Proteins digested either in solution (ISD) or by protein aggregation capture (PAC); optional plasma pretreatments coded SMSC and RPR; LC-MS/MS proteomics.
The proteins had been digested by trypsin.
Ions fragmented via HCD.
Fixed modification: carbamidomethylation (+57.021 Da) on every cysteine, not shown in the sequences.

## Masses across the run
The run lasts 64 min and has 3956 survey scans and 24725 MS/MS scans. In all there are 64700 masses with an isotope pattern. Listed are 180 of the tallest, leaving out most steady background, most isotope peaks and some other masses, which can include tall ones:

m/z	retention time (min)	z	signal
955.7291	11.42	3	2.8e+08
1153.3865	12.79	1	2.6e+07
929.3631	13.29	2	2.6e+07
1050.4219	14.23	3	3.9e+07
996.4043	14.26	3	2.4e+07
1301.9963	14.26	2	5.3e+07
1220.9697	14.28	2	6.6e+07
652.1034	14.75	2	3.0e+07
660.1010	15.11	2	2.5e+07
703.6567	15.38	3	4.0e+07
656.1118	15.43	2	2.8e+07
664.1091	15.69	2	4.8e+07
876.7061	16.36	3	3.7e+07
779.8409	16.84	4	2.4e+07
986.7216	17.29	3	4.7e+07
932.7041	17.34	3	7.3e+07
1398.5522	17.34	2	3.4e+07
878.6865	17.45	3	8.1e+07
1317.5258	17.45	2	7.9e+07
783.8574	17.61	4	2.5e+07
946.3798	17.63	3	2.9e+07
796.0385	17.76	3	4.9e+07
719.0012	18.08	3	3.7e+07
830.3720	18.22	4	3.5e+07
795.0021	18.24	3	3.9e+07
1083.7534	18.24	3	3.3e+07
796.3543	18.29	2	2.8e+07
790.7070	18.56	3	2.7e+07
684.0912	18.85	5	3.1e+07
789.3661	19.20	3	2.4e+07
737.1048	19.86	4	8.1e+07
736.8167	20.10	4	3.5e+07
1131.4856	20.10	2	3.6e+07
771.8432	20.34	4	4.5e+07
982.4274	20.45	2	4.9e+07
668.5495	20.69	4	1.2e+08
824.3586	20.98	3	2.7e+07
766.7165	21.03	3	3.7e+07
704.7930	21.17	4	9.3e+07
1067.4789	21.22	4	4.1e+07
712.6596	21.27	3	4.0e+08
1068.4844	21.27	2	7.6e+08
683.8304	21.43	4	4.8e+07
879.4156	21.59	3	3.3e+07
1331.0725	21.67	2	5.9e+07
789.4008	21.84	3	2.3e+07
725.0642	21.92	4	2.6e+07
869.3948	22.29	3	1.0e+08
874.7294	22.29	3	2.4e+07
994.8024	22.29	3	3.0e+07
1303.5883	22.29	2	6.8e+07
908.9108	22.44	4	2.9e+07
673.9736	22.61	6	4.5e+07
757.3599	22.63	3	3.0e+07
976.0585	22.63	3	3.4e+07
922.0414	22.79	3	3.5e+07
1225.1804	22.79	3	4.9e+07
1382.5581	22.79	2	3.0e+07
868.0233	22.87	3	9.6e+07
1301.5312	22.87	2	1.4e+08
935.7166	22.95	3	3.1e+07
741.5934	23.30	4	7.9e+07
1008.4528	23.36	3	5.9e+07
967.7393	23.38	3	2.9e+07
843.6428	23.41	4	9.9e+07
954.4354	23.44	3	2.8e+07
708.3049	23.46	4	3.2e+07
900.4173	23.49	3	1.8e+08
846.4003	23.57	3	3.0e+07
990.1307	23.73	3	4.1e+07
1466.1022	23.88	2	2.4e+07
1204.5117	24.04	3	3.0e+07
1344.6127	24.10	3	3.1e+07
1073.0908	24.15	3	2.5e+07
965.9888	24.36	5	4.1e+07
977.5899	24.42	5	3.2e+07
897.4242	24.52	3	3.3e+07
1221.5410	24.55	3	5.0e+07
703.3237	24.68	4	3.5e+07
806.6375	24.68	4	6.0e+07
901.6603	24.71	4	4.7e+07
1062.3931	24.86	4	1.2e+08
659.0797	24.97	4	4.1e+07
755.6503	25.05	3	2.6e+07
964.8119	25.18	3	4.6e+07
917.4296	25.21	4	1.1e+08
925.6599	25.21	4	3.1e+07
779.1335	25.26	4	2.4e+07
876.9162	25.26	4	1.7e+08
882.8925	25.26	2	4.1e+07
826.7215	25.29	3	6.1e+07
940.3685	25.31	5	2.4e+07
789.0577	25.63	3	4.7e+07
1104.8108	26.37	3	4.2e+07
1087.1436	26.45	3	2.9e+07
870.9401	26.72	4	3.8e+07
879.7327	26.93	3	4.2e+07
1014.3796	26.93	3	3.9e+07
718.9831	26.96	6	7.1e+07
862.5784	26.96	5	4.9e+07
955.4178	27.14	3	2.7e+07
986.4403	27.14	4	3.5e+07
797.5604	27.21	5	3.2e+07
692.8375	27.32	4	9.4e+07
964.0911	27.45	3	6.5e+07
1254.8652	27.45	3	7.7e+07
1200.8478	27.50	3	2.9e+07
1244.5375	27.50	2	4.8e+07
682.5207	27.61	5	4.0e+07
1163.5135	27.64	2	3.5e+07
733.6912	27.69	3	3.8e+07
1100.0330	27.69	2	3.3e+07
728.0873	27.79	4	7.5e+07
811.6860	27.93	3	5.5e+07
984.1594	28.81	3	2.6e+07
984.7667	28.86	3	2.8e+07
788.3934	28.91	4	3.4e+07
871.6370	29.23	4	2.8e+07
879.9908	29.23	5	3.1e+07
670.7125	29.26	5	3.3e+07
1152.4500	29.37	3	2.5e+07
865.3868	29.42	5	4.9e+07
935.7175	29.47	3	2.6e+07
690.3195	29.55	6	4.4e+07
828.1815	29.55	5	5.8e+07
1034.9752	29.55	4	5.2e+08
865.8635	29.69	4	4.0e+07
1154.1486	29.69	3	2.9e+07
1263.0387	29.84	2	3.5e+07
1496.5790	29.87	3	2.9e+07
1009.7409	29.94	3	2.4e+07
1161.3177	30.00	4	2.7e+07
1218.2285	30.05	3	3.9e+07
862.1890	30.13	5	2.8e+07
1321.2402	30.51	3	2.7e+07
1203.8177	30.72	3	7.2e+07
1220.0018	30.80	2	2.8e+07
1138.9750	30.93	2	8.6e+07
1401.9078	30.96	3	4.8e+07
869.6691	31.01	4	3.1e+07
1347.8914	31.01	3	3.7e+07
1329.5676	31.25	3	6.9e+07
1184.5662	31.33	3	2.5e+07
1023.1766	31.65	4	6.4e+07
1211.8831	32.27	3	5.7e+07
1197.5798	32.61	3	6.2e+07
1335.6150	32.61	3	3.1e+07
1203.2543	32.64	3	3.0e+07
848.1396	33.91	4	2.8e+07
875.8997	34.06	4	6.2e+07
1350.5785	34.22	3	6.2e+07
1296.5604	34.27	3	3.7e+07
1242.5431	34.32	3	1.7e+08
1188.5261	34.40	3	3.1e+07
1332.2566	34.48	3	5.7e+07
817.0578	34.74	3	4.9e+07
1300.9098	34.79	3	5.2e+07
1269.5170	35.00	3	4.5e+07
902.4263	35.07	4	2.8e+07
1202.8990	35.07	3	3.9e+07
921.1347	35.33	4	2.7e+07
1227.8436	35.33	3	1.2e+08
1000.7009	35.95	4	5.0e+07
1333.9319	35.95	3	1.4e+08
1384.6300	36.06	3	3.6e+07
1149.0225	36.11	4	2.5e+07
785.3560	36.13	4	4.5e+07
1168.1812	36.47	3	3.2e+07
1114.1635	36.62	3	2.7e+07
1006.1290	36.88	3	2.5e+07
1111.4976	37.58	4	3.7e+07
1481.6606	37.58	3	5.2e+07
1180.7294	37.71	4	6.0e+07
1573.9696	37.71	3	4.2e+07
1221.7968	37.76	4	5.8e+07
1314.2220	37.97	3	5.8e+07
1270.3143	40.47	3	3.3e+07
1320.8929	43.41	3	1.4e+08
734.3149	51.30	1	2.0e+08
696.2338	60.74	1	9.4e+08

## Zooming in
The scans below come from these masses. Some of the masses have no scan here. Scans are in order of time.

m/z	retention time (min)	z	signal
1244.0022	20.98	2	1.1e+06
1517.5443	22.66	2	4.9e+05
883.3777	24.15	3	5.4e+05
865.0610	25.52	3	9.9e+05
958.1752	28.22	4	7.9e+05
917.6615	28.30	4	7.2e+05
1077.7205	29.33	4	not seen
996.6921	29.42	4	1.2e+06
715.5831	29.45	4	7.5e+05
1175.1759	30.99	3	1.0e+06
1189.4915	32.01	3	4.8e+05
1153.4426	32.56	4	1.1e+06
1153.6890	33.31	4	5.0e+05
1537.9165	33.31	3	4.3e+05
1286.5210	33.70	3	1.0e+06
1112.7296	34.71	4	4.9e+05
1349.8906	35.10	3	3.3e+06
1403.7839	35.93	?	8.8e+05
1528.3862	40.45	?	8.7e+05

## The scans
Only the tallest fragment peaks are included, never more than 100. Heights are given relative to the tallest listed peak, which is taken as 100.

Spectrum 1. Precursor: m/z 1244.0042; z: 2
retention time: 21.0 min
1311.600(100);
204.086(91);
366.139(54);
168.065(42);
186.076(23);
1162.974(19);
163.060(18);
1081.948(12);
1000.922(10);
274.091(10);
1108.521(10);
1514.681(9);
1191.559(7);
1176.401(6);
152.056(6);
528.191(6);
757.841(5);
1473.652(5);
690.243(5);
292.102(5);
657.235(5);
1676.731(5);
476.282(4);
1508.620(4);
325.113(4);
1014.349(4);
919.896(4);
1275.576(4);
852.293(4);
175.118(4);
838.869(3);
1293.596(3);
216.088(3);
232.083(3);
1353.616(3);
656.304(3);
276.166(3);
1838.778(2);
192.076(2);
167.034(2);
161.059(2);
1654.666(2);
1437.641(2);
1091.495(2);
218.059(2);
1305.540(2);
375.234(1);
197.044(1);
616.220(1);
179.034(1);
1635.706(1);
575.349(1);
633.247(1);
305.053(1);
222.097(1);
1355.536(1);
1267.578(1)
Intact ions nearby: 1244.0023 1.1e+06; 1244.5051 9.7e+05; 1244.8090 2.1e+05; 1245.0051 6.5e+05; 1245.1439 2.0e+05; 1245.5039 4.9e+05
Ion assignments:
175.12,y_1
276.17,y_2
375.23,y_3
476.28,y_4
575.35,y_5
218.06,b_2
633.25,b_6
616.22,b_6-NH3
168.07,ox HexNAc-2H2O
186.08,ox HexNAc-H2O
204.09,ox HexNAc
366.14,ox HexHexNAc
528.19,ox Hex2HexNAc
656.30,Y1(2+)
757.84,Y2(2+)
838.87,Y3(2+)
919.90,Y4(2+)
1000.92,Y5(2+)
1108.52,Y0
1311.60,Y1
1514.68,Y2
1676.73,Y3
1838.78,Y4
Peptide candidates:
1) GCMANVTVTR carrying about 1378 Da of N-glycan of unsettled composition | strong, 90%

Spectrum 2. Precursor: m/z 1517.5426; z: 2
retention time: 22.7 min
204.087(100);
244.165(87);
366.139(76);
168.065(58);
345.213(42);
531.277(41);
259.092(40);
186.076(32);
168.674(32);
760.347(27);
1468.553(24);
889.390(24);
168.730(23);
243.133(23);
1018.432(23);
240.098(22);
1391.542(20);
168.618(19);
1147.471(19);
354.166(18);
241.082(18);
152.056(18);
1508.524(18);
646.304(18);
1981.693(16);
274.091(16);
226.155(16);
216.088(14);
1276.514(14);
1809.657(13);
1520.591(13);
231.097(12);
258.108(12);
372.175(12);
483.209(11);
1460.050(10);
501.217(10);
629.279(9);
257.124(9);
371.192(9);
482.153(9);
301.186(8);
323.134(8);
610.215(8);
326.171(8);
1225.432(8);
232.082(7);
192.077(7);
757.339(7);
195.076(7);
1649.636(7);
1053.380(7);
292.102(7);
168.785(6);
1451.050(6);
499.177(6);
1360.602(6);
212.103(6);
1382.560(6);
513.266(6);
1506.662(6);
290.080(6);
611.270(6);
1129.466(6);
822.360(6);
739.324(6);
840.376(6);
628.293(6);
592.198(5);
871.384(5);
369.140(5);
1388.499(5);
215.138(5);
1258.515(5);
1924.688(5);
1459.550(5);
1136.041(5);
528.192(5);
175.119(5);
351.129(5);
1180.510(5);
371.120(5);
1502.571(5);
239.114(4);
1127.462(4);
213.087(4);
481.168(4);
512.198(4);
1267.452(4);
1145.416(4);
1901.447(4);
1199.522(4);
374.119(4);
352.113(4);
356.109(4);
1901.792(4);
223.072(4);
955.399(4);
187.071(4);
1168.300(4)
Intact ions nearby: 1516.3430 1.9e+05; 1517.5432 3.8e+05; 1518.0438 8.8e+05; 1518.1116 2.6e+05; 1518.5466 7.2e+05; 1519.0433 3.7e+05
Ion assignments:
244.17,y_2
345.21,y_3
531.28,y_5
646.30,y_6
760.35,y_7
889.39,y_8
1018.43,y_9
1147.47,y_10
1276.51,y_11
1391.54,y_12
1520.59,y_13
1649.64,y_14
1809.66,y_15
1924.69,y_16
1981.69,y_17
1388.50,y_23(2+)
259.09,b_2
372.18,b_3
501.22,b_4
629.28,b_5
757.34,b_6
1053.38,b_8
1225.43,b_10
226.16,y_2-H2O
513.27,y_5-H2O
628.29,y_6-H2O
871.38,y_8-H2O
1129.47,y_10-H2O
1258.52,y_11-H2O
1502.57,y_13-H2O
241.08,b_2-H2O
354.17,b_3-H2O
483.21,b_4-H2O
611.27,b_5-H2O
739.32,b_6-H2O
840.38,b_7-H3PO4
955.40,b_8-H3PO4
231.10,a_2
1468.55,precursor-H3PO4(2+)
1508.52,precursor-H2O(2+)
187.07,GE internal
215.14,EL-CO internal
240.10,EQ-H2O internal
243.13,EL internal
257.12,QQ internal
258.11,EQ internal
290.08,CE internal
356.11,EED-H2O internal
371.19,LEQ internal
374.12,EED internal
Peptide candidates:
1) EELEQQT[Phospho]DGDCEEDEEEENDGETPK | strong, 95%

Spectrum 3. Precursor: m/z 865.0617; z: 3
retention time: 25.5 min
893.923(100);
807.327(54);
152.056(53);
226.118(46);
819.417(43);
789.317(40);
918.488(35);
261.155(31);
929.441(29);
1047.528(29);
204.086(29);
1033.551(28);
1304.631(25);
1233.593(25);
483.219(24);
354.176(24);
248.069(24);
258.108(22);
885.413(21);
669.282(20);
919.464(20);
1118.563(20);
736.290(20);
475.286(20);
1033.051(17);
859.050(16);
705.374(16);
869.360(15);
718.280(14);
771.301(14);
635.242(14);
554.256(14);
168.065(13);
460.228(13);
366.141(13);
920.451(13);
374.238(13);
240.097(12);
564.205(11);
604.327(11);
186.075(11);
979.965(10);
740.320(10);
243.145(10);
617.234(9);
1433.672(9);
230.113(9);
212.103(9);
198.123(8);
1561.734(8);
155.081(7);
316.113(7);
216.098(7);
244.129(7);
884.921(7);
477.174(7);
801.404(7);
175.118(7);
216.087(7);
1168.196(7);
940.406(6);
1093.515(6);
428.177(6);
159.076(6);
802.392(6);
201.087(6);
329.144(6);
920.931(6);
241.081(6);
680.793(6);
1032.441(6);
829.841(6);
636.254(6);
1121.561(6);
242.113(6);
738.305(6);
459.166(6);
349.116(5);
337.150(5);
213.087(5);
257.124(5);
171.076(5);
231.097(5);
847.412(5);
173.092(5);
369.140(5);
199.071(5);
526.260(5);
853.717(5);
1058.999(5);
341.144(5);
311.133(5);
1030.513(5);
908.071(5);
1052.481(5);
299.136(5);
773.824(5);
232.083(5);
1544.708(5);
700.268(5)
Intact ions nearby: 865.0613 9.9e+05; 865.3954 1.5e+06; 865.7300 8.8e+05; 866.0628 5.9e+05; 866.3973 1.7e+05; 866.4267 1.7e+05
Ion assignments:
261.16,y_2
374.24,y_3
475.29,y_4
604.33,y_5
705.37,y_6
819.42,y_7
918.49,y_8
1047.53,y_9
1118.56,y_10
1233.59,y_11
1304.63,y_12
1433.67,y_13
1561.73,y_14
893.92,y_16(2+)
929.44,y_17(2+)
979.97,y_18(2+)
1059.00,y_20(2+)
248.07,b_2
349.12,b_3
477.17,b_4
564.21,b_5
635.24,b_6
736.29,b_7
807.33,b_8
1032.44,b_10
243.15,y_2-H2O
244.13,y_2-NH3
801.40,y_7-H2O
802.39,y_7-NH3
1544.71,y_14-NH3
884.92,y_16-H2O(2+)
885.41,y_16-NH3(2+)
920.93,y_17-NH3(2+)
459.17,b_4-H2O
617.23,b_6-H2O
718.28,b_7-H2O
789.32,b_8-H2O
859.05,precursor-H2O(3+)
155.08,AT-H2O internal
159.08,SA internal
173.09,AT internal
198.12,PQ-CO internal
201.09,EA internal
212.10,TQ-H2O internal
213.09,TE-H2O internal
216.10,QS internal
226.12,PQ internal
230.11,TQ internal
231.10,TE internal
240.10,QE-H2O internal
257.12,QQ internal
258.11,QE internal
311.13,QEA-H2O internal
316.11,EAD internal
329.14,QEA internal
354.18,PQQ internal
483.22,PQQE internal
554.26,PQQEA internal
669.28,PQQEAD internal
Peptide candidates:
1) SCTQSATAPQQEADAEVNTETLNK | very strong, 99%

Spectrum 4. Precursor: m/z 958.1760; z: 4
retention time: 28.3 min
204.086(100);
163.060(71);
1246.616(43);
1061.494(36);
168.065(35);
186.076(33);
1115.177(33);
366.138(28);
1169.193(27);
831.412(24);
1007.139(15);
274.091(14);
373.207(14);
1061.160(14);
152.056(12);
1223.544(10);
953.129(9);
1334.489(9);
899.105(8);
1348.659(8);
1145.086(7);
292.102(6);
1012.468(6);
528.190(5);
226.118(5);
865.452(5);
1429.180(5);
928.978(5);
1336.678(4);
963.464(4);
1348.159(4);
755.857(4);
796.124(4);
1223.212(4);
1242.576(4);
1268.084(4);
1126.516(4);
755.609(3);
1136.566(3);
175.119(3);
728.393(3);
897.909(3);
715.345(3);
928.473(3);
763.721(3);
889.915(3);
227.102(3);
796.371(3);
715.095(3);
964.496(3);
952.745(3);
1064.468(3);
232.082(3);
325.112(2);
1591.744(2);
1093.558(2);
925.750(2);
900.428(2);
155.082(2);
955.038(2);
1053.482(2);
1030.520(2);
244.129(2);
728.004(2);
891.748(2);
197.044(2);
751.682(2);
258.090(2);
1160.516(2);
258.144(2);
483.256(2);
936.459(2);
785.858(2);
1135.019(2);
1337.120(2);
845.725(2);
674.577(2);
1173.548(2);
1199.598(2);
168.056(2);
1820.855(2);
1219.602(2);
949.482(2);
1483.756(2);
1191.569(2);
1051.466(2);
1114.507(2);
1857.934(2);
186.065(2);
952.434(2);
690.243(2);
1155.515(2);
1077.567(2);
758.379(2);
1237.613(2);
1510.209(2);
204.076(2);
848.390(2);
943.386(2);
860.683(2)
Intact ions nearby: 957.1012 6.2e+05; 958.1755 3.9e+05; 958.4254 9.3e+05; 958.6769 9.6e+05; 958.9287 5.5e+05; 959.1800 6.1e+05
Ion assignments:
373.21,y_3
728.39,y_6
865.45,y_7
1093.56,y_9
1336.68,y_12
1483.76,y_13
258.14,y_2-H2O
483.26,y_4-H2O
244.13,b_4-NH3(2+)
936.46,b_8-NH3
168.07,ox HexNAc-2H2O
186.08,ox HexNAc-H2O
204.09,ox HexNAc
366.14,ox HexHexNAc
528.19,ox Hex2HexNAc
674.58,Y2(4+)
715.10,Y3(4+)
755.61,Y4(4+)
763.72,Y0(3+)
796.12,Y5(4+)
831.41,Y1(3+)
899.11,Y2(3+)
953.13,Y3(3+)
1007.14,Y4(3+)
1061.16,Y5(3+)
1145.09,Y0(2+)
1246.62,Y1(2+)
1348.16,Y2(2+)
1429.18,Y3(2+)
1510.21,Y4(2+)
226.12,QP internal
227.10,PE internal
715.35,Y3(4+) isotope
755.86,Y4(4+) isotope
796.37,Y5(4+) isotope
1061.49,Y5(3+) isotope
1348.66,Y2(2+) isotope
Peptide candidates:
1) IFDKNSTFGSVEVHNLQPEK carrying about 1541 Da of N-glycan of unsettled composition | strong, 90%

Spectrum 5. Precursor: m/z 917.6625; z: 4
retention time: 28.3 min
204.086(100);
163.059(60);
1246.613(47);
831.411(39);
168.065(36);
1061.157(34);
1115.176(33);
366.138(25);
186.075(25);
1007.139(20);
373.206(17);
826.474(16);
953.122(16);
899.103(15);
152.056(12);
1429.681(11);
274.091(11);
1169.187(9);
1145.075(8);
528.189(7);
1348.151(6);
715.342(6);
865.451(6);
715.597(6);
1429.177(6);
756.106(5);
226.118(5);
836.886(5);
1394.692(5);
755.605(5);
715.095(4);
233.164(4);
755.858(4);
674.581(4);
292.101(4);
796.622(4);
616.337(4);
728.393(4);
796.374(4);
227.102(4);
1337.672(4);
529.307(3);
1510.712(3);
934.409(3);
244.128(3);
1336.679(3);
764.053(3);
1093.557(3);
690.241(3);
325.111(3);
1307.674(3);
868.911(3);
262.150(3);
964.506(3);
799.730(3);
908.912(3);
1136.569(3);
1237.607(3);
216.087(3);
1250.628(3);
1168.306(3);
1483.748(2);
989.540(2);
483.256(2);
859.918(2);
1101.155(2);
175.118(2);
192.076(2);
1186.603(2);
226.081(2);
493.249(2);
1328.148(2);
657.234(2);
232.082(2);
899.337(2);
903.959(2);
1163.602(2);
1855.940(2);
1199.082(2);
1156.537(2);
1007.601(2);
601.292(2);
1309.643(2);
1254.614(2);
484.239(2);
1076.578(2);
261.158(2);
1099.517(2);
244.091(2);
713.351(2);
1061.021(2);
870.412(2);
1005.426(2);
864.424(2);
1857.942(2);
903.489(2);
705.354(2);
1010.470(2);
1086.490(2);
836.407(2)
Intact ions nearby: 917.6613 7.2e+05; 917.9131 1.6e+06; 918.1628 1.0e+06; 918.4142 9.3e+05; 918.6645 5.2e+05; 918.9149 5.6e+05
Ion assignments:
373.21,y_3
728.39,y_6
865.45,y_7
964.51,y_8
1093.56,y_9
1336.68,y_12
1483.75,y_13
836.41,y_15(2+)
261.16,b_2
705.35,b_6
483.26,y_4-H2O
484.24,y_4-NH3
244.13,b_4-NH3(2+)
601.29,b_5-NH3
233.16,a_2
168.07,ox HexNAc-2H2O
186.08,ox HexNAc-H2O
204.09,ox HexNAc
366.14,ox HexHexNAc
528.19,ox Hex2HexNAc
674.58,Y2(4+)
715.10,Y3(4+)
755.61,Y4(4+)
831.41,Y1(3+)
899.10,Y2(3+)
953.12,Y3(3+)
1007.14,Y4(3+)
1061.16,Y5(3+)
1145.08,Y0(2+)
1246.61,Y1(2+)
1348.15,Y2(2+)
1429.18,Y3(2+)
226.12,QP internal
227.10,PE internal
493.25,HNLQ internal
715.34,Y3(4+) isotope
715.60,Y3(4+) 2nd isotope
755.86,Y4(4+) isotope
756.11,Y4(4+) 2nd isotope
1337.67,y_12 isotope
1429.68,Y3(2+) isotope
Peptide candidates:
1) IFDKNSTFGSVEVHNLQPEK, glycosylated (about 1378 Da of glycan, composition uncertain) | strong, 90%

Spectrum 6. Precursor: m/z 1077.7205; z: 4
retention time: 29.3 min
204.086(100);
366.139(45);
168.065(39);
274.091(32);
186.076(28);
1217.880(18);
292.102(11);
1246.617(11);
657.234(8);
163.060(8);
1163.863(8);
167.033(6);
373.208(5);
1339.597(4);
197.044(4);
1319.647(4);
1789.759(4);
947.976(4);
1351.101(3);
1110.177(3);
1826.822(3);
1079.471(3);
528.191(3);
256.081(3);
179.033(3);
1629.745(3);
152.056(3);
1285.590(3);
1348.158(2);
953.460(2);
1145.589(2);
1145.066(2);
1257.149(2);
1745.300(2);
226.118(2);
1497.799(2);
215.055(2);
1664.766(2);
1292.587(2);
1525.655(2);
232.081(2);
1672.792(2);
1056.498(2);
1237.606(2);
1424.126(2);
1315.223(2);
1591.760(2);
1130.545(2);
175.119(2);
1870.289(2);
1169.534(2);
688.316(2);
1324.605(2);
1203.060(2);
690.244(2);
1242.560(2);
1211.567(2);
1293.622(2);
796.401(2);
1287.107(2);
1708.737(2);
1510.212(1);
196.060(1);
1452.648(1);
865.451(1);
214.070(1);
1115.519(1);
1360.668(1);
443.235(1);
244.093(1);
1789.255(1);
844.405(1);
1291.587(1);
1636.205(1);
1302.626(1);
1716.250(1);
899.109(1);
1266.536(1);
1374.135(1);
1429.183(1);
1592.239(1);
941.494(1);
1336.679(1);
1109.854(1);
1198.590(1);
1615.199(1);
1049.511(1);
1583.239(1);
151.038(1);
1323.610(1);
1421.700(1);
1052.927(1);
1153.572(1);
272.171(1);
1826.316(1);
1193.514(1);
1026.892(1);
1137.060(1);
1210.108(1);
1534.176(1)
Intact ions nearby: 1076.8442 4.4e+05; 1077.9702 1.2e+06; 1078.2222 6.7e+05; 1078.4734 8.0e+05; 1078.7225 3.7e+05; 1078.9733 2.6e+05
Ion assignments: no ion series assigned
Peptide candidates: no reliable match

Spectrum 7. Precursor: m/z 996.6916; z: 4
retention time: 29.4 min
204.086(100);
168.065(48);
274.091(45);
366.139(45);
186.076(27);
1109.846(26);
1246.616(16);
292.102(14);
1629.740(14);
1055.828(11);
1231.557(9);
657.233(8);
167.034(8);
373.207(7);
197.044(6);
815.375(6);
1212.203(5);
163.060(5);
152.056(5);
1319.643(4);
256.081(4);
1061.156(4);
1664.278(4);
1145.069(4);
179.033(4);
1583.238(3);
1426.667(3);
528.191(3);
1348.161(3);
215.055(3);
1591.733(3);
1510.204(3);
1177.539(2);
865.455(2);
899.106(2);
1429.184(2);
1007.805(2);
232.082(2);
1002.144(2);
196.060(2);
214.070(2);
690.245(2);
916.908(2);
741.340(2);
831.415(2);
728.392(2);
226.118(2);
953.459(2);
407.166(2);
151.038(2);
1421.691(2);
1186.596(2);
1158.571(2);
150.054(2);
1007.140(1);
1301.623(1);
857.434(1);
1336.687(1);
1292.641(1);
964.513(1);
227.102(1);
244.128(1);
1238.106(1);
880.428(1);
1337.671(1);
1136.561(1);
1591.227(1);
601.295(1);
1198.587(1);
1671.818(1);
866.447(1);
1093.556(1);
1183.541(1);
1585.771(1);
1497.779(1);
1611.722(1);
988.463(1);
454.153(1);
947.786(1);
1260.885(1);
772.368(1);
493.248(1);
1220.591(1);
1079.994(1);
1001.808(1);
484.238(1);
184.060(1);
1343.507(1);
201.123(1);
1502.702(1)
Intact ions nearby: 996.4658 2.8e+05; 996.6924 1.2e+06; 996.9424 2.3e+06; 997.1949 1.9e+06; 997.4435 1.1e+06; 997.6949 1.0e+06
Ion assignments:
373.21,y_3
728.39,y_6
865.46,y_7
964.51,y_8
1093.56,y_9
1336.69,y_12
1671.82,y_15
953.46,b_8
484.24,y_4-NH3
1319.64,y_12-NH3
244.13,b_4-NH3(2+)
601.30,b_5-NH3
772.37,b_14-H2O(2+)
168.07,ox HexNAc-2H2O
186.08,ox HexNAc-H2O
204.09,ox HexNAc
274.09,ox NeuAc-H2O
292.10,ox NeuAc
366.14,ox HexHexNAc
528.19,ox Hex2HexNAc
657.23,ox HexHexNAcNeuAc
831.42,Y1(3+)
899.11,Y2(3+)
947.79,Y2+Fuc(3+)
1007.14,Y4(3+)
1061.16,Y5(3+)
1145.07,Y0(2+)
1246.62,Y1(2+)
1348.16,Y2(2+)
1429.18,Y3(2+)
1510.20,Y4(2+)
1591.23,Y5(2+)
226.12,QP internal
227.10,PE internal
493.25,HNLQ internal
1591.73,Y5(2+) isotope
Peptide candidates:
1) IFDKN[Glycan:HexNAc3Hex4Fuc1NeuAc1]STFGSVEVHNLQPEK | strong, 90%

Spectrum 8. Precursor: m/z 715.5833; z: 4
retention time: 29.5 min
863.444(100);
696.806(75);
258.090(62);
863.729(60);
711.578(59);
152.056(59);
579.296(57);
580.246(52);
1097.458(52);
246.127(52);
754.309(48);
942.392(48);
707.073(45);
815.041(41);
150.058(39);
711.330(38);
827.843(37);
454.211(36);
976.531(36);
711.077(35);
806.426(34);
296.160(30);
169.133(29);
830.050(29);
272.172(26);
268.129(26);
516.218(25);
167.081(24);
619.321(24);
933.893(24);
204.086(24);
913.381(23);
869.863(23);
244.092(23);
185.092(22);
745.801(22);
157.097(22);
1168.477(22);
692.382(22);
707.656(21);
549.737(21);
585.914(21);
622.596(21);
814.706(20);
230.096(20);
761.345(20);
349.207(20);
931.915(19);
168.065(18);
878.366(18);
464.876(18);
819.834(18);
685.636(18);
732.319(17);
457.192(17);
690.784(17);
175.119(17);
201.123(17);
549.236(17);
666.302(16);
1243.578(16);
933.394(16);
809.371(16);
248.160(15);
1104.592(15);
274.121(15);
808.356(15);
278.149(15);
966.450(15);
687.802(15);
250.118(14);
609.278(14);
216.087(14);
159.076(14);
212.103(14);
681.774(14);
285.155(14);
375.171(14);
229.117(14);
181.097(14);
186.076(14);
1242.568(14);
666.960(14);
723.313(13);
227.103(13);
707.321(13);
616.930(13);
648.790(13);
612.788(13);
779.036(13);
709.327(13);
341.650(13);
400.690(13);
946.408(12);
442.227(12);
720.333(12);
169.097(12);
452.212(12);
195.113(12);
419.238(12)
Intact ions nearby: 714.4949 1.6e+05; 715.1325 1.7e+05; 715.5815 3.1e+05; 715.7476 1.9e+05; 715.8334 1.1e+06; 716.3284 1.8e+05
Ion assignments:
248.16,y_2
349.21,y_3
579.30,y_5
692.38,y_6
806.43,y_7
863.44,y_8
976.53,y_9
1104.59,y_10
754.31,b_12(2+)
827.84,b_13(2+)
878.37,b_14(2+)
585.91,b_14(3+)
942.39,b_15(2+)
723.31,b_18(3+)
681.77,b_11-NH3(2+)
745.80,b_12-NH3(2+)
933.39,b_15-H2O(2+)
711.08,precursor-H2O(4+)
711.33,precursor-NH3(4+)
285.16,LGN internal
711.58,precursor-NH3(4+) isotope
933.89,b_15-H2O(2+) isotope
Peptide candidates:
1) QQHEMCLNHSNQFTQLGNITETTK | strong, 90%

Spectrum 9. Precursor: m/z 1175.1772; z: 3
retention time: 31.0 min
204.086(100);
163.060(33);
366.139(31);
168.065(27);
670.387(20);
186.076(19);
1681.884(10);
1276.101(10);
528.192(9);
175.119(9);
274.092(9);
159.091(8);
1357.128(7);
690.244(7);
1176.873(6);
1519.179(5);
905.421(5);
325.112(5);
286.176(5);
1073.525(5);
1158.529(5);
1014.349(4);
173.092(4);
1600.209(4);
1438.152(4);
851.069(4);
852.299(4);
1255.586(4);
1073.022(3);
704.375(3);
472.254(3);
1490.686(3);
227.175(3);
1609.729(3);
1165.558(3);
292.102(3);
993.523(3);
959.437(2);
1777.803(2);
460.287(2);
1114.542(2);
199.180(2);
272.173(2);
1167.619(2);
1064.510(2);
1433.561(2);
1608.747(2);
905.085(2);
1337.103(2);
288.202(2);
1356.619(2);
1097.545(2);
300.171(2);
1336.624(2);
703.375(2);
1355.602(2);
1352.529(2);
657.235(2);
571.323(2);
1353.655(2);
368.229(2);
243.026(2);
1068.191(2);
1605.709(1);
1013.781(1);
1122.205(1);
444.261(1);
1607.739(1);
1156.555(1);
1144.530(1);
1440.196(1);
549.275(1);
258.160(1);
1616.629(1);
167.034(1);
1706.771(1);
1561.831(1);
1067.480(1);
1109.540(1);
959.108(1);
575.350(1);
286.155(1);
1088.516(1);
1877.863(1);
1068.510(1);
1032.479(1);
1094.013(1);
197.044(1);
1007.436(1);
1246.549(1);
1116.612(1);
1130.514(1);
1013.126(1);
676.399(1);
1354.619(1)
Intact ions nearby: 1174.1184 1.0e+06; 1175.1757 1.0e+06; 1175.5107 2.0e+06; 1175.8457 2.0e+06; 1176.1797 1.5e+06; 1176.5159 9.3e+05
Ion assignments:
175.12,y_1
288.20,y_2
575.35,y_5
676.40,y_6
173.09,b_2
286.18,b_3
472.25,b_4
571.32,b_5
1109.54,b_10
1355.60,b_12
444.26,a_4
168.07,ox HexNAc-2H2O
186.08,ox HexNAc-H2O
204.09,ox HexNAc
366.14,ox HexHexNAc
528.19,ox Hex2HexNAc
851.07,Y2(3+)
905.09,Y3(3+)
959.11,Y4(3+)
1013.13,Y5(3+)
1073.02,Y0(2+)
1276.10,Y2(2+)
1357.13,Y3(2+)
1438.15,Y4(2+)
1519.18,Y5(2+)
258.16,WV-CO internal
272.17,LW-CO internal
286.16,WV internal
300.17,LW internal
159.09,immonium W
905.42,Y3(3+) isotope
959.44,Y4(3+) isotope
1073.53,Y0(2+) isotope
Peptide candidates:
1) TALWVATDHNMDNTSTVLR, glycosylated (about 1378 Da of glycan, composition uncertain) | strong, 90%

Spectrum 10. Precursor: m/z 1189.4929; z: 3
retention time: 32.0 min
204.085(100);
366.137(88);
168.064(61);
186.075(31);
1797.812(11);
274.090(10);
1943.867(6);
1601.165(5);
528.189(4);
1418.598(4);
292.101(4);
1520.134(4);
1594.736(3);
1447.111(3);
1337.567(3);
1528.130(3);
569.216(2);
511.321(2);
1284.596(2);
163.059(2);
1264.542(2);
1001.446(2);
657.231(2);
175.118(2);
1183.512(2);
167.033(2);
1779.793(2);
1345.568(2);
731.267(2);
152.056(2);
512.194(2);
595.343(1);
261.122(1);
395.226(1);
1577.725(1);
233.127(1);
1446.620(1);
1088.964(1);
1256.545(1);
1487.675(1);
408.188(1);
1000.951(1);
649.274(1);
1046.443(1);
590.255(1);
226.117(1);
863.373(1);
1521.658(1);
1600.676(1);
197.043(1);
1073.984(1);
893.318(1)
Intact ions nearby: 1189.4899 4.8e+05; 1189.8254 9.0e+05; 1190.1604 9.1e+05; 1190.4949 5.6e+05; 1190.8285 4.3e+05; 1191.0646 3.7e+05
Ion assignments: no ion series assigned
Peptide candidates: not identified

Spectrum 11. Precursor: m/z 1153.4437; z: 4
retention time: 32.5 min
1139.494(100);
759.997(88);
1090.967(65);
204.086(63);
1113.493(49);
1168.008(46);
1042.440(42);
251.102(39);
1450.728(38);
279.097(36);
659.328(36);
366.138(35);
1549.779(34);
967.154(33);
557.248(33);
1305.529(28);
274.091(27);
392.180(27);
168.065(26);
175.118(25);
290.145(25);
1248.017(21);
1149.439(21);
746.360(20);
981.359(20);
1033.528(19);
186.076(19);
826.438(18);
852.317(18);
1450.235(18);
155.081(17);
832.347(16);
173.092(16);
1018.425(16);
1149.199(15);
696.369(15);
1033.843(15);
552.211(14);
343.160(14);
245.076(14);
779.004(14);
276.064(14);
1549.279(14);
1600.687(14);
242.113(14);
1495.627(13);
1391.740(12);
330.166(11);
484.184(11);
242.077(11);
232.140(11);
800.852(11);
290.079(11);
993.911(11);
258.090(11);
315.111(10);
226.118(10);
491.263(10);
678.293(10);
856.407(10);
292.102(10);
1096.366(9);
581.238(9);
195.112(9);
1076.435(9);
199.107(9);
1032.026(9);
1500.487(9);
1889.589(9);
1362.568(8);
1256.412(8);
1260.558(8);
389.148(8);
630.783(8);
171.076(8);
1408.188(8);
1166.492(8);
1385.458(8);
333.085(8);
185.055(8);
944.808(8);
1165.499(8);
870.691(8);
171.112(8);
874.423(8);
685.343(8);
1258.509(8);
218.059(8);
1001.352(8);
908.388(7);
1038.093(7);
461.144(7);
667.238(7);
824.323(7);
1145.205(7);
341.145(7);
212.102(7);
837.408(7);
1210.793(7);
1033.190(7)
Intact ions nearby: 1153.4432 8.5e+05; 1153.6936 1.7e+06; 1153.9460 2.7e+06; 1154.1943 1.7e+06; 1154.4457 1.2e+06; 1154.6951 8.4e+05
Ion assignments:
491.26,y_4
685.34,y_6
856.41,y_8
1113.49,y_10
557.25,y_10(2+)
1260.56,y_11
630.78,y_11(2+)
1600.69,y_14
800.85,y_14(2+)
993.91,y_17(2+)
1042.44,y_18(2+)
1090.97,y_19(2+)
1139.49,y_20(2+)
760.00,y_20(3+)
1168.01,y_21(2+)
779.00,y_21(3+)
1248.02,y_22(2+)
832.35,y_22(3+)
1305.53,y_23(2+)
870.69,y_23(3+)
908.39,y_24(3+)
1210.79,y_32(3+)
279.10,b_2
392.18,b_3
552.21,b_4
667.24,b_5
852.32,b_7
981.36,b_8
1256.41,b_10
1385.46,b_11
1500.49,b_12
251.10,a_2
824.32,a_7
155.08,GP internal
195.11,PP internal
212.10,PN internal
218.06,CG internal
245.08,ED internal
258.09,PC internal
276.06,CD internal
290.08,CE internal
315.11,CGP internal
333.09,CDG internal
341.15,EPN internal
389.15,LCD internal
461.14,CDGQ internal
484.18,PPCE internal
581.24,PPPCE internal
678.29,PPPPCE internal
Peptide candidates:
1) DYLCDGQEDCEDGSDELDCGPPPPCEPNEFPCGNGHCALK | very strong, 99%

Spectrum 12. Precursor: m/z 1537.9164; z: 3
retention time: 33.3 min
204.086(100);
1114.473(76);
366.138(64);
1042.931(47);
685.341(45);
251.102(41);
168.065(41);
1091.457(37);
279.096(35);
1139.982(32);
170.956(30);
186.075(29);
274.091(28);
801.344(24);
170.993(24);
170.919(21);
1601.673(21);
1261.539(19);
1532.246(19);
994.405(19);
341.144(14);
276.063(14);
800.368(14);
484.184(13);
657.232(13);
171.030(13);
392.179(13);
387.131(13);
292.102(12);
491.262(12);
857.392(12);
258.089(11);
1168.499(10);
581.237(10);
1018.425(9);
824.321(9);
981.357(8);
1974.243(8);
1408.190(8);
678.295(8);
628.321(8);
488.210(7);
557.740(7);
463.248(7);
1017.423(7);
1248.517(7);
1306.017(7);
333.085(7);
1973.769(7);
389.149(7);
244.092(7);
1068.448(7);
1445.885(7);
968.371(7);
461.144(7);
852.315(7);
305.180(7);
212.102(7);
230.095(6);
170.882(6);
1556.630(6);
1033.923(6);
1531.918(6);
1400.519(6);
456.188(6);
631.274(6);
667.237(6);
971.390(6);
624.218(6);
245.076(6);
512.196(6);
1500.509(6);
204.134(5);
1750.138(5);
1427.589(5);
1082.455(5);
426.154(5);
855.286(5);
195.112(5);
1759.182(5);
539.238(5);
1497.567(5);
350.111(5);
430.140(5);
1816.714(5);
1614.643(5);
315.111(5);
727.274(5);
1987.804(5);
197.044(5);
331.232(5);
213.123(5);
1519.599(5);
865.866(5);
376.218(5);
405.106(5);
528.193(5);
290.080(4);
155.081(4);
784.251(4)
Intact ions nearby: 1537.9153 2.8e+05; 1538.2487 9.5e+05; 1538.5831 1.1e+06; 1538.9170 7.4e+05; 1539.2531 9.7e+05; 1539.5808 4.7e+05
Compared with scan 11, the neutral mass is about 0.98 Da heavier. Shared peaks include scan 11's b_2, b_3, b_5, b_7, b_8, y_4 and y_6. Moved by the same mass, divided by the ion's charge: scan 11's y_8 to 857.39, y_10 to 1114.47, y_10(2+) to 557.74, y_11 to 1261.54, y_11(2+) to 631.27.
Ion assignments:
331.23,y_3
491.26,y_4
628.32,y_5
685.34,y_6
800.37,y_7
857.39,y_8
1017.42,y_9
1114.47,y_10
557.74,y_10(2+)
1261.54,y_11
631.27,y_11(2+)
1601.67,y_14
801.34,y_14(2+)
865.87,y_15(2+)
1987.80,y_17
994.41,y_17(2+)
1042.93,y_18(2+)
1091.46,y_19(2+)
1139.98,y_20(2+)
1168.50,y_21(2+)
1248.52,y_22(2+)
1306.02,y_23(2+)
1556.63,y_28(2+)
279.10,b_2
392.18,b_3
667.24,b_5
852.32,b_7
981.36,b_8
1033.92,y_18-H2O(2+)
1082.46,y_19-H2O(2+)
1519.60,y_27-NH3(2+)
251.10,a_2
824.32,a_7
1531.92,precursor-H2O(3+)
1532.25,precursor-NH3(3+)
155.08,GP internal
195.11,PP internal
212.10,PN internal
230.10,PC-CO internal
244.09,NE internal
245.08,ED internal
258.09,PC internal
276.06,CD internal
290.08,CE internal
315.11,CGP internal
333.09,CDG internal
341.14,EPN internal
387.13,PCE internal
389.15,LCD internal
405.11,EDC internal
426.15,GHCA internal
430.14,DCGP internal
461.14,CDGQ internal
484.18,PPCE internal
488.21,PNEF internal
581.24,PPPCE internal
624.22,PCGN[Deamidated]GH internal
727.27,PCEPNE internal
1018.43,y_9 isotope
Peptide candidates:
1) DYLCDGQEDCEDGSDELDCGPPPPCEPNEFPCGN[Deamidated]GHCALK | very strong, 99%

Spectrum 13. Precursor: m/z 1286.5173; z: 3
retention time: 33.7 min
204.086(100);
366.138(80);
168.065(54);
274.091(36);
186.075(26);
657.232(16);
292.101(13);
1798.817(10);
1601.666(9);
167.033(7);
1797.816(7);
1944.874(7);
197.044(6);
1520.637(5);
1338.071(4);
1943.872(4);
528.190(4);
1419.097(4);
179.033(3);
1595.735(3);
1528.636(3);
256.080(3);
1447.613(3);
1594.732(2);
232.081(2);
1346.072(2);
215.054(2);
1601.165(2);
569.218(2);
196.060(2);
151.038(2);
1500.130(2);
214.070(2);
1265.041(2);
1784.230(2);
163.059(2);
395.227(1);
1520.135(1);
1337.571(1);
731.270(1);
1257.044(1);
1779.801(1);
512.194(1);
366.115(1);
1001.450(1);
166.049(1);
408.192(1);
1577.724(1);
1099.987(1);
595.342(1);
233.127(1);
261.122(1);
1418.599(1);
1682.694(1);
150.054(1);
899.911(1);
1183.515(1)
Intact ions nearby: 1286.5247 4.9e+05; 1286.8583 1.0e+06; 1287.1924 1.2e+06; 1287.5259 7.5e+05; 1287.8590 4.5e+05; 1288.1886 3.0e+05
Ion assignments: no ion series assigned
Peptide candidates: unidentified

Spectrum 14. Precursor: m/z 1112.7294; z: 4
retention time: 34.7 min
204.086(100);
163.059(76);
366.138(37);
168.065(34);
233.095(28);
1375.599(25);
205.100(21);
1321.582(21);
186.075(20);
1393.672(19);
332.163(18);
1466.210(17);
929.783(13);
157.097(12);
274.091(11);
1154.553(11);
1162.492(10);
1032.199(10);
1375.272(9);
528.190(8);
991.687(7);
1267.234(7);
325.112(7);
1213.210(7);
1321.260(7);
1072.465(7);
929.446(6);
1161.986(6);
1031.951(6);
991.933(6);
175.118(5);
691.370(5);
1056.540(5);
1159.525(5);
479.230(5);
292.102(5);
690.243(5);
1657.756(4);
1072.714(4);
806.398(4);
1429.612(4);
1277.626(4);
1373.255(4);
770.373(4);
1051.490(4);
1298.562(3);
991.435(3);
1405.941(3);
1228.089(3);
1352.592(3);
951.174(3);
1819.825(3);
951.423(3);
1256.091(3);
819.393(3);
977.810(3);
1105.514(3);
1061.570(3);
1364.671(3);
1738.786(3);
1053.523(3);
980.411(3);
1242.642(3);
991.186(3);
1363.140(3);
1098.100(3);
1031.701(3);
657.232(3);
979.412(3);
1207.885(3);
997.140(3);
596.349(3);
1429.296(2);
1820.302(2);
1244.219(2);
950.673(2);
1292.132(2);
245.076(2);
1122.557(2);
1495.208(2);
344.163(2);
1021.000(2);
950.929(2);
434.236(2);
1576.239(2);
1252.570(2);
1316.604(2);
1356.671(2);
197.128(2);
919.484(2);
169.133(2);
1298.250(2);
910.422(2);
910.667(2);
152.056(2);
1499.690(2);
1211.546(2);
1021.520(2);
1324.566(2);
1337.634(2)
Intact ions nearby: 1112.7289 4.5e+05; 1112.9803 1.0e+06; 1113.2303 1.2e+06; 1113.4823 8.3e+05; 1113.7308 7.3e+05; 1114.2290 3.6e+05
Ion assignments:
175.12,y_1
434.24,y_4
691.37,y_6
806.40,y_7
919.48,y_8
1056.54,y_9
1242.64,y_11
233.10,b_2
332.16,b_3
479.23,b_4
1277.63,b_11-CH4SO
205.10,a_2
168.07,ox HexNAc-2H2O
186.08,ox HexNAc-H2O
204.09,ox HexNAc
366.14,ox HexHexNAc
528.19,ox Hex2HexNAc
929.45,Y1(3+)
997.14,Y2(3+)
1292.13,Y0(2+)
1393.67,Y1(2+)
1495.21,Y2(2+)
1576.24,Y3(2+)
169.13,PV-CO internal
197.13,PV internal
344.16,PVM[Oxidation] internal
929.78,Y1(3+) isotope
Peptide candidates:
1) TMVFPVM[Oxidation]YLNESVHIDKETASR, glycosylated (about 1865 Da of glycan, composition uncertain) | strong, 90%

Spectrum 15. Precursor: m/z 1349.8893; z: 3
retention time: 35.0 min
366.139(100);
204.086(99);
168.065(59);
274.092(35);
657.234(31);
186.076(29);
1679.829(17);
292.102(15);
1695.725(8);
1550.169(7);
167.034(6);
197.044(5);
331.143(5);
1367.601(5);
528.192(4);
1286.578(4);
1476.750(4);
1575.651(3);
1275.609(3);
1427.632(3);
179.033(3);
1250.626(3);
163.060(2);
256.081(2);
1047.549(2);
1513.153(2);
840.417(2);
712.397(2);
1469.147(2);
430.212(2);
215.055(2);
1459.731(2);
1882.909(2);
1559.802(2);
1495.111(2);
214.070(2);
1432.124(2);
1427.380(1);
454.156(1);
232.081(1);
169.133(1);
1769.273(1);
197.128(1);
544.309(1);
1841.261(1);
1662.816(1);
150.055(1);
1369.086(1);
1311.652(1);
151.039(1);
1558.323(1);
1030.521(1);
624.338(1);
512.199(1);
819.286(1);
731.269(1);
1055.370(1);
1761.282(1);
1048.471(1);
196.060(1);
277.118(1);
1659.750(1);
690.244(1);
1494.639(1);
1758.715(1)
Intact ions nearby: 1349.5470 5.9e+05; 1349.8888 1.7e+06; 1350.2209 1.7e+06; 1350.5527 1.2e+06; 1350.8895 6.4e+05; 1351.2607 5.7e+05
Ion assignments: no ion series assigned
Peptide candidates: no confident match

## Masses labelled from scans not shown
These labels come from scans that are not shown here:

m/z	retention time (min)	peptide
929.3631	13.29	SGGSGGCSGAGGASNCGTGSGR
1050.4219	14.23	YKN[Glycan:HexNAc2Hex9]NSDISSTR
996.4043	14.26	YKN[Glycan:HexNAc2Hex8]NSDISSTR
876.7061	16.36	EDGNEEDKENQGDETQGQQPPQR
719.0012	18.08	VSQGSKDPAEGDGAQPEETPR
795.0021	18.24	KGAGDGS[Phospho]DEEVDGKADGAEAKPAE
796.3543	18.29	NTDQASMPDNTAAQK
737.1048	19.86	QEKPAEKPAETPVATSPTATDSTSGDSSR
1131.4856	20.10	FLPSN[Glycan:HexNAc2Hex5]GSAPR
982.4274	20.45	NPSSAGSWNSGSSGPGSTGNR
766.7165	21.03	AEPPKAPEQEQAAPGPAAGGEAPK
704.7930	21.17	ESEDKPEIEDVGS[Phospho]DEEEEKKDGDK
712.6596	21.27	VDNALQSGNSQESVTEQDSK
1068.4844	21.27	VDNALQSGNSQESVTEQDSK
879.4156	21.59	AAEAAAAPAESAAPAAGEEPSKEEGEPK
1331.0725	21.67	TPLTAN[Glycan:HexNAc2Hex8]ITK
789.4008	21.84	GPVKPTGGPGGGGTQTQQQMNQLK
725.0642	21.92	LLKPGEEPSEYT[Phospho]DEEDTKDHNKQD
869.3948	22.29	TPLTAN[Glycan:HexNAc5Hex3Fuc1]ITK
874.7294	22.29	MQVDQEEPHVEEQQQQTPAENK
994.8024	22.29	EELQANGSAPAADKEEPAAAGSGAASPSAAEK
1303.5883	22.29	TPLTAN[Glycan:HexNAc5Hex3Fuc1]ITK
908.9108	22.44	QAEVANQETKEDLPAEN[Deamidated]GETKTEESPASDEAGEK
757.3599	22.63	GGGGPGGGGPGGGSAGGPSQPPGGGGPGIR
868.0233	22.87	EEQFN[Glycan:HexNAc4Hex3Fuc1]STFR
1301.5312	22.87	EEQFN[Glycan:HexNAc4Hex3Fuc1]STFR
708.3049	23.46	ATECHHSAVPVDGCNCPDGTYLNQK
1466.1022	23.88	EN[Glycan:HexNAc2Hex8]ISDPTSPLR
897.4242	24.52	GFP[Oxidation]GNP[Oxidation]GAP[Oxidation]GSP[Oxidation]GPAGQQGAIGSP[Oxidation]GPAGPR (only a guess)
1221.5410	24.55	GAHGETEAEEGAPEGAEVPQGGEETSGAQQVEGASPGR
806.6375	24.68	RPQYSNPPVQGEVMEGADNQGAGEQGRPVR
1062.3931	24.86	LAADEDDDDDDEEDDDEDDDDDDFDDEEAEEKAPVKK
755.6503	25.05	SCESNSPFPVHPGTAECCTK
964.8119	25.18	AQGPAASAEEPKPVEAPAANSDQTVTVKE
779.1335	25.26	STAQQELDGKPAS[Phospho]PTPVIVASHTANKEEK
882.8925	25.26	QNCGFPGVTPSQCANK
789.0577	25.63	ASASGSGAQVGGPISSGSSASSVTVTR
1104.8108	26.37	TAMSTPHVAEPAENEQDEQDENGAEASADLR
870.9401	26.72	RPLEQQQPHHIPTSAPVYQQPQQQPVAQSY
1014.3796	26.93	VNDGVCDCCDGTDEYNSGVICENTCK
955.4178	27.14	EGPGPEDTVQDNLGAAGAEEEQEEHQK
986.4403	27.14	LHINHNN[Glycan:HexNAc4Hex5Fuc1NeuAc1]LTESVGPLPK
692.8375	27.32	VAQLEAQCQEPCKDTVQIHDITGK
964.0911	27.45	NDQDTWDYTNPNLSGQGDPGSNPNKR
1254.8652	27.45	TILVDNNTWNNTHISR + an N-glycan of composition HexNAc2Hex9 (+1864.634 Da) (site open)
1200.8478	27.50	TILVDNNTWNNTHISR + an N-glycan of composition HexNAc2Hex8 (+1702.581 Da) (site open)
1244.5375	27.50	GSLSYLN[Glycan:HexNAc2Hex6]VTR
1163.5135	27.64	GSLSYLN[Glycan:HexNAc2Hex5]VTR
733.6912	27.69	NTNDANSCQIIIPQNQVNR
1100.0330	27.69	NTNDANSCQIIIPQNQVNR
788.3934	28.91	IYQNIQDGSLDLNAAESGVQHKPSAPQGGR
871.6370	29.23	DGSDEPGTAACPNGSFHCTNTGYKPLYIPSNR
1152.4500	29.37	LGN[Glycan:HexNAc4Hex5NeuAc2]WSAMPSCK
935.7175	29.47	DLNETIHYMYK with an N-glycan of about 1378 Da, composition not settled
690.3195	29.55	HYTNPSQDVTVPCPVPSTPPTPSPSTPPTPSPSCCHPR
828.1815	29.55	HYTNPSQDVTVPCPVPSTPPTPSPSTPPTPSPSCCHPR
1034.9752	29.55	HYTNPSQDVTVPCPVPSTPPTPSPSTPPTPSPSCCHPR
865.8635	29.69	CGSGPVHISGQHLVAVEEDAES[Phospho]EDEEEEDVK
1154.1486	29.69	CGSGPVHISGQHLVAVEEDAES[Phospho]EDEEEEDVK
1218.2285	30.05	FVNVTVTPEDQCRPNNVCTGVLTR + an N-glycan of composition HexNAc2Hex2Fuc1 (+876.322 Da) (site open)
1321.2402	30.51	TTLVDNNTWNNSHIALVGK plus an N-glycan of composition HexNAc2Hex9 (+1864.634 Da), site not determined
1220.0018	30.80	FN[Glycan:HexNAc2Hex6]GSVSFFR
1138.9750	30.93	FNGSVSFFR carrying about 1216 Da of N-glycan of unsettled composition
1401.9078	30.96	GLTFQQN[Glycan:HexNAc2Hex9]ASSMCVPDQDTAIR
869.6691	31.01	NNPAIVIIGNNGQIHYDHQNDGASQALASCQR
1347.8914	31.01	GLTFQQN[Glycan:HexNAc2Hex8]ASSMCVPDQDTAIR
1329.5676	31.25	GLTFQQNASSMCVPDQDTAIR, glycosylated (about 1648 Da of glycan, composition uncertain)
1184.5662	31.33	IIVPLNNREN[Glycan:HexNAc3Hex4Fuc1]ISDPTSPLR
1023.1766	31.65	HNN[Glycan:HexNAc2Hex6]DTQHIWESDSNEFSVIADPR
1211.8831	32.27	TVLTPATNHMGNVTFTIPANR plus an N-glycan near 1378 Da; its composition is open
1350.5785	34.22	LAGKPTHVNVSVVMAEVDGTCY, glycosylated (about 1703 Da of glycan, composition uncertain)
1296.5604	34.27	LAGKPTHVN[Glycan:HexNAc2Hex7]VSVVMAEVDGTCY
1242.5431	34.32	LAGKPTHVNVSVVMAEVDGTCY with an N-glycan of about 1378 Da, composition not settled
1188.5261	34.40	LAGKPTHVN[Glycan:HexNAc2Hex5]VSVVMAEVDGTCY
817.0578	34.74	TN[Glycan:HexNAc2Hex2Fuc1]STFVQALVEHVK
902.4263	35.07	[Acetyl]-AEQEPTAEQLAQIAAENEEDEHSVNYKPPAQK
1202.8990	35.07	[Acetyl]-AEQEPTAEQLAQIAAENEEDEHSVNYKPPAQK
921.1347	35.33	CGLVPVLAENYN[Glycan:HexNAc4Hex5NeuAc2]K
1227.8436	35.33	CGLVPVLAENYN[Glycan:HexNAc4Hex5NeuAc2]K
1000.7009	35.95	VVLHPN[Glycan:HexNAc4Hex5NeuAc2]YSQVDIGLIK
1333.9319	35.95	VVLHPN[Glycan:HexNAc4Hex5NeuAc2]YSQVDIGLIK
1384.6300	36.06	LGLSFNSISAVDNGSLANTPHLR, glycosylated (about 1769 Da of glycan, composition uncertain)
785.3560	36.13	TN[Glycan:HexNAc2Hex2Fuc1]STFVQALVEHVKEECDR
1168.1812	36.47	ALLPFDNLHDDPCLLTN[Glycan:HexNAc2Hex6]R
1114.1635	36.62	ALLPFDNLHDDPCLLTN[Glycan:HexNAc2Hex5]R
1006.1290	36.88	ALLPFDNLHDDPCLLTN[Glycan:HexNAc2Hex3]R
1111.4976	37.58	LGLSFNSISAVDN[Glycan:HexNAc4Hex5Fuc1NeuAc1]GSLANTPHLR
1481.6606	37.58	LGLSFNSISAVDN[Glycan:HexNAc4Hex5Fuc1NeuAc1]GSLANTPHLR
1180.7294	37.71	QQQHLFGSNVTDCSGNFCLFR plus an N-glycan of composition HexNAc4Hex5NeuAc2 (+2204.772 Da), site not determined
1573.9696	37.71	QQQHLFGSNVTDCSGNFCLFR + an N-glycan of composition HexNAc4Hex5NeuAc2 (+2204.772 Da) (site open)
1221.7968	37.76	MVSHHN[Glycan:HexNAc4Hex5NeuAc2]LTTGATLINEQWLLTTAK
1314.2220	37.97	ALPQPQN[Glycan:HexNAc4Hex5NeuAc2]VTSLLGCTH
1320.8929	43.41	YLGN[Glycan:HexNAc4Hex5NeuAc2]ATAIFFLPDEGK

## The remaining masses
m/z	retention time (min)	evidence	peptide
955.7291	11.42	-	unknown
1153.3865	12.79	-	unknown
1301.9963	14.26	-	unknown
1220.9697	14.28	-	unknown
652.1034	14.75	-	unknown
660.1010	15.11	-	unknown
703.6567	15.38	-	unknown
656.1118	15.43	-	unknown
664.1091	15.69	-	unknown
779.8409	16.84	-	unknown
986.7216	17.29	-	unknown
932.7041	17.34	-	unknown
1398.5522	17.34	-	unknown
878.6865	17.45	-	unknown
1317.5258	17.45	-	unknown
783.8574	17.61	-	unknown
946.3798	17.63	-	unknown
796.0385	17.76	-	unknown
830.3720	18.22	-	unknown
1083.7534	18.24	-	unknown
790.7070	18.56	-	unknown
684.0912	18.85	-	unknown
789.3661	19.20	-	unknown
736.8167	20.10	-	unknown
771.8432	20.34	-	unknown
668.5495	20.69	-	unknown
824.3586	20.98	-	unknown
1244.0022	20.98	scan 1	GCMANVTVTR, glycosylated (about 1378 Da of glycan, composition uncertain)
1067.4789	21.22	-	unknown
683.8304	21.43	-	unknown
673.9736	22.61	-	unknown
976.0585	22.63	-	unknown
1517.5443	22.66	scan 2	EELEQQT[Phospho]DGDCEEDEEEENDGETPK
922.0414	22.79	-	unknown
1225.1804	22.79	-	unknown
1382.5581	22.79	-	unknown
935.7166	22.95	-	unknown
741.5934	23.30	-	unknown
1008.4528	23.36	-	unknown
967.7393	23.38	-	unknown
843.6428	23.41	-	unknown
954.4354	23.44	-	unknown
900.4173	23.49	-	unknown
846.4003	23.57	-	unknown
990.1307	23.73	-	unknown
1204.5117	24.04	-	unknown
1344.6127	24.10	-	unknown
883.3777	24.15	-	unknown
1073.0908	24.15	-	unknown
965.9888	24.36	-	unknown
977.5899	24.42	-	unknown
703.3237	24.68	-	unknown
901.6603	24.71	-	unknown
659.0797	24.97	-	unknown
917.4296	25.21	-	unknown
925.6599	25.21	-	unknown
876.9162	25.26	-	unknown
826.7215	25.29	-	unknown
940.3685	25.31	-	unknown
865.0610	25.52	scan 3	SCTQSATAPQQEADAEVNTETLNK
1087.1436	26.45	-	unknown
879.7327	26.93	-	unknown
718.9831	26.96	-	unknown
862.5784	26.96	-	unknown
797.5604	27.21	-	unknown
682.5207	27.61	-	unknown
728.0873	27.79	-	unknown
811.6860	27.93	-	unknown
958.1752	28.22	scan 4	IFDKNSTFGSVEVHNLQPEK carrying about 1541 Da of N-glycan of unsettled composition
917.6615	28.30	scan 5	IFDKNSTFGSVEVHNLQPEK with an N-glycan of about 1378 Da, composition not settled
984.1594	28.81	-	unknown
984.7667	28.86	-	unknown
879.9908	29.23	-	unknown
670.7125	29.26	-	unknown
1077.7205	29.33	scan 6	unknown
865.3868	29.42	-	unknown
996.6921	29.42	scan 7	IFDKN[Glycan:HexNAc3Hex4Fuc1NeuAc1]STFGSVEVHNLQPEK
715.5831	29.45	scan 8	QQHEMCLNHSNQFTQLGNITETTK
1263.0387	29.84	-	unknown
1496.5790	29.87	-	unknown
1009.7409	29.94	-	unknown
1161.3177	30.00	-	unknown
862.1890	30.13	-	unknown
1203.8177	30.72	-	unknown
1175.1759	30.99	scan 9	TALWVATDHNMDNTSTVLR carrying about 1378 Da of N-glycan of unsettled composition
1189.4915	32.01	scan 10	unknown
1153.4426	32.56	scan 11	DYLCDGQEDCEDGSDELDCGPPPPCEPNEFPCGNGHCALK
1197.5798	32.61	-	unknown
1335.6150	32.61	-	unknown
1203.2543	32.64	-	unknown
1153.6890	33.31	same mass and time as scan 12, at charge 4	DYLCDGQEDCEDGSDELDCGPPPPCEPNEFPCGN[Deamidated]GHCALK
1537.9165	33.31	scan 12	DYLCDGQEDCEDGSDELDCGPPPPCEPNEFPCGN[Deamidated]GHCALK
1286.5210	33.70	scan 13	unknown
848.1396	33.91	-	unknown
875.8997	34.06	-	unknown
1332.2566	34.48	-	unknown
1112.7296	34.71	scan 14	TMVFPVM[Oxidation]YLNESVHIDKETASR, glycosylated (about 1865 Da of glycan, composition uncertain)
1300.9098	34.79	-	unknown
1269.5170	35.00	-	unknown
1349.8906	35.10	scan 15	unknown
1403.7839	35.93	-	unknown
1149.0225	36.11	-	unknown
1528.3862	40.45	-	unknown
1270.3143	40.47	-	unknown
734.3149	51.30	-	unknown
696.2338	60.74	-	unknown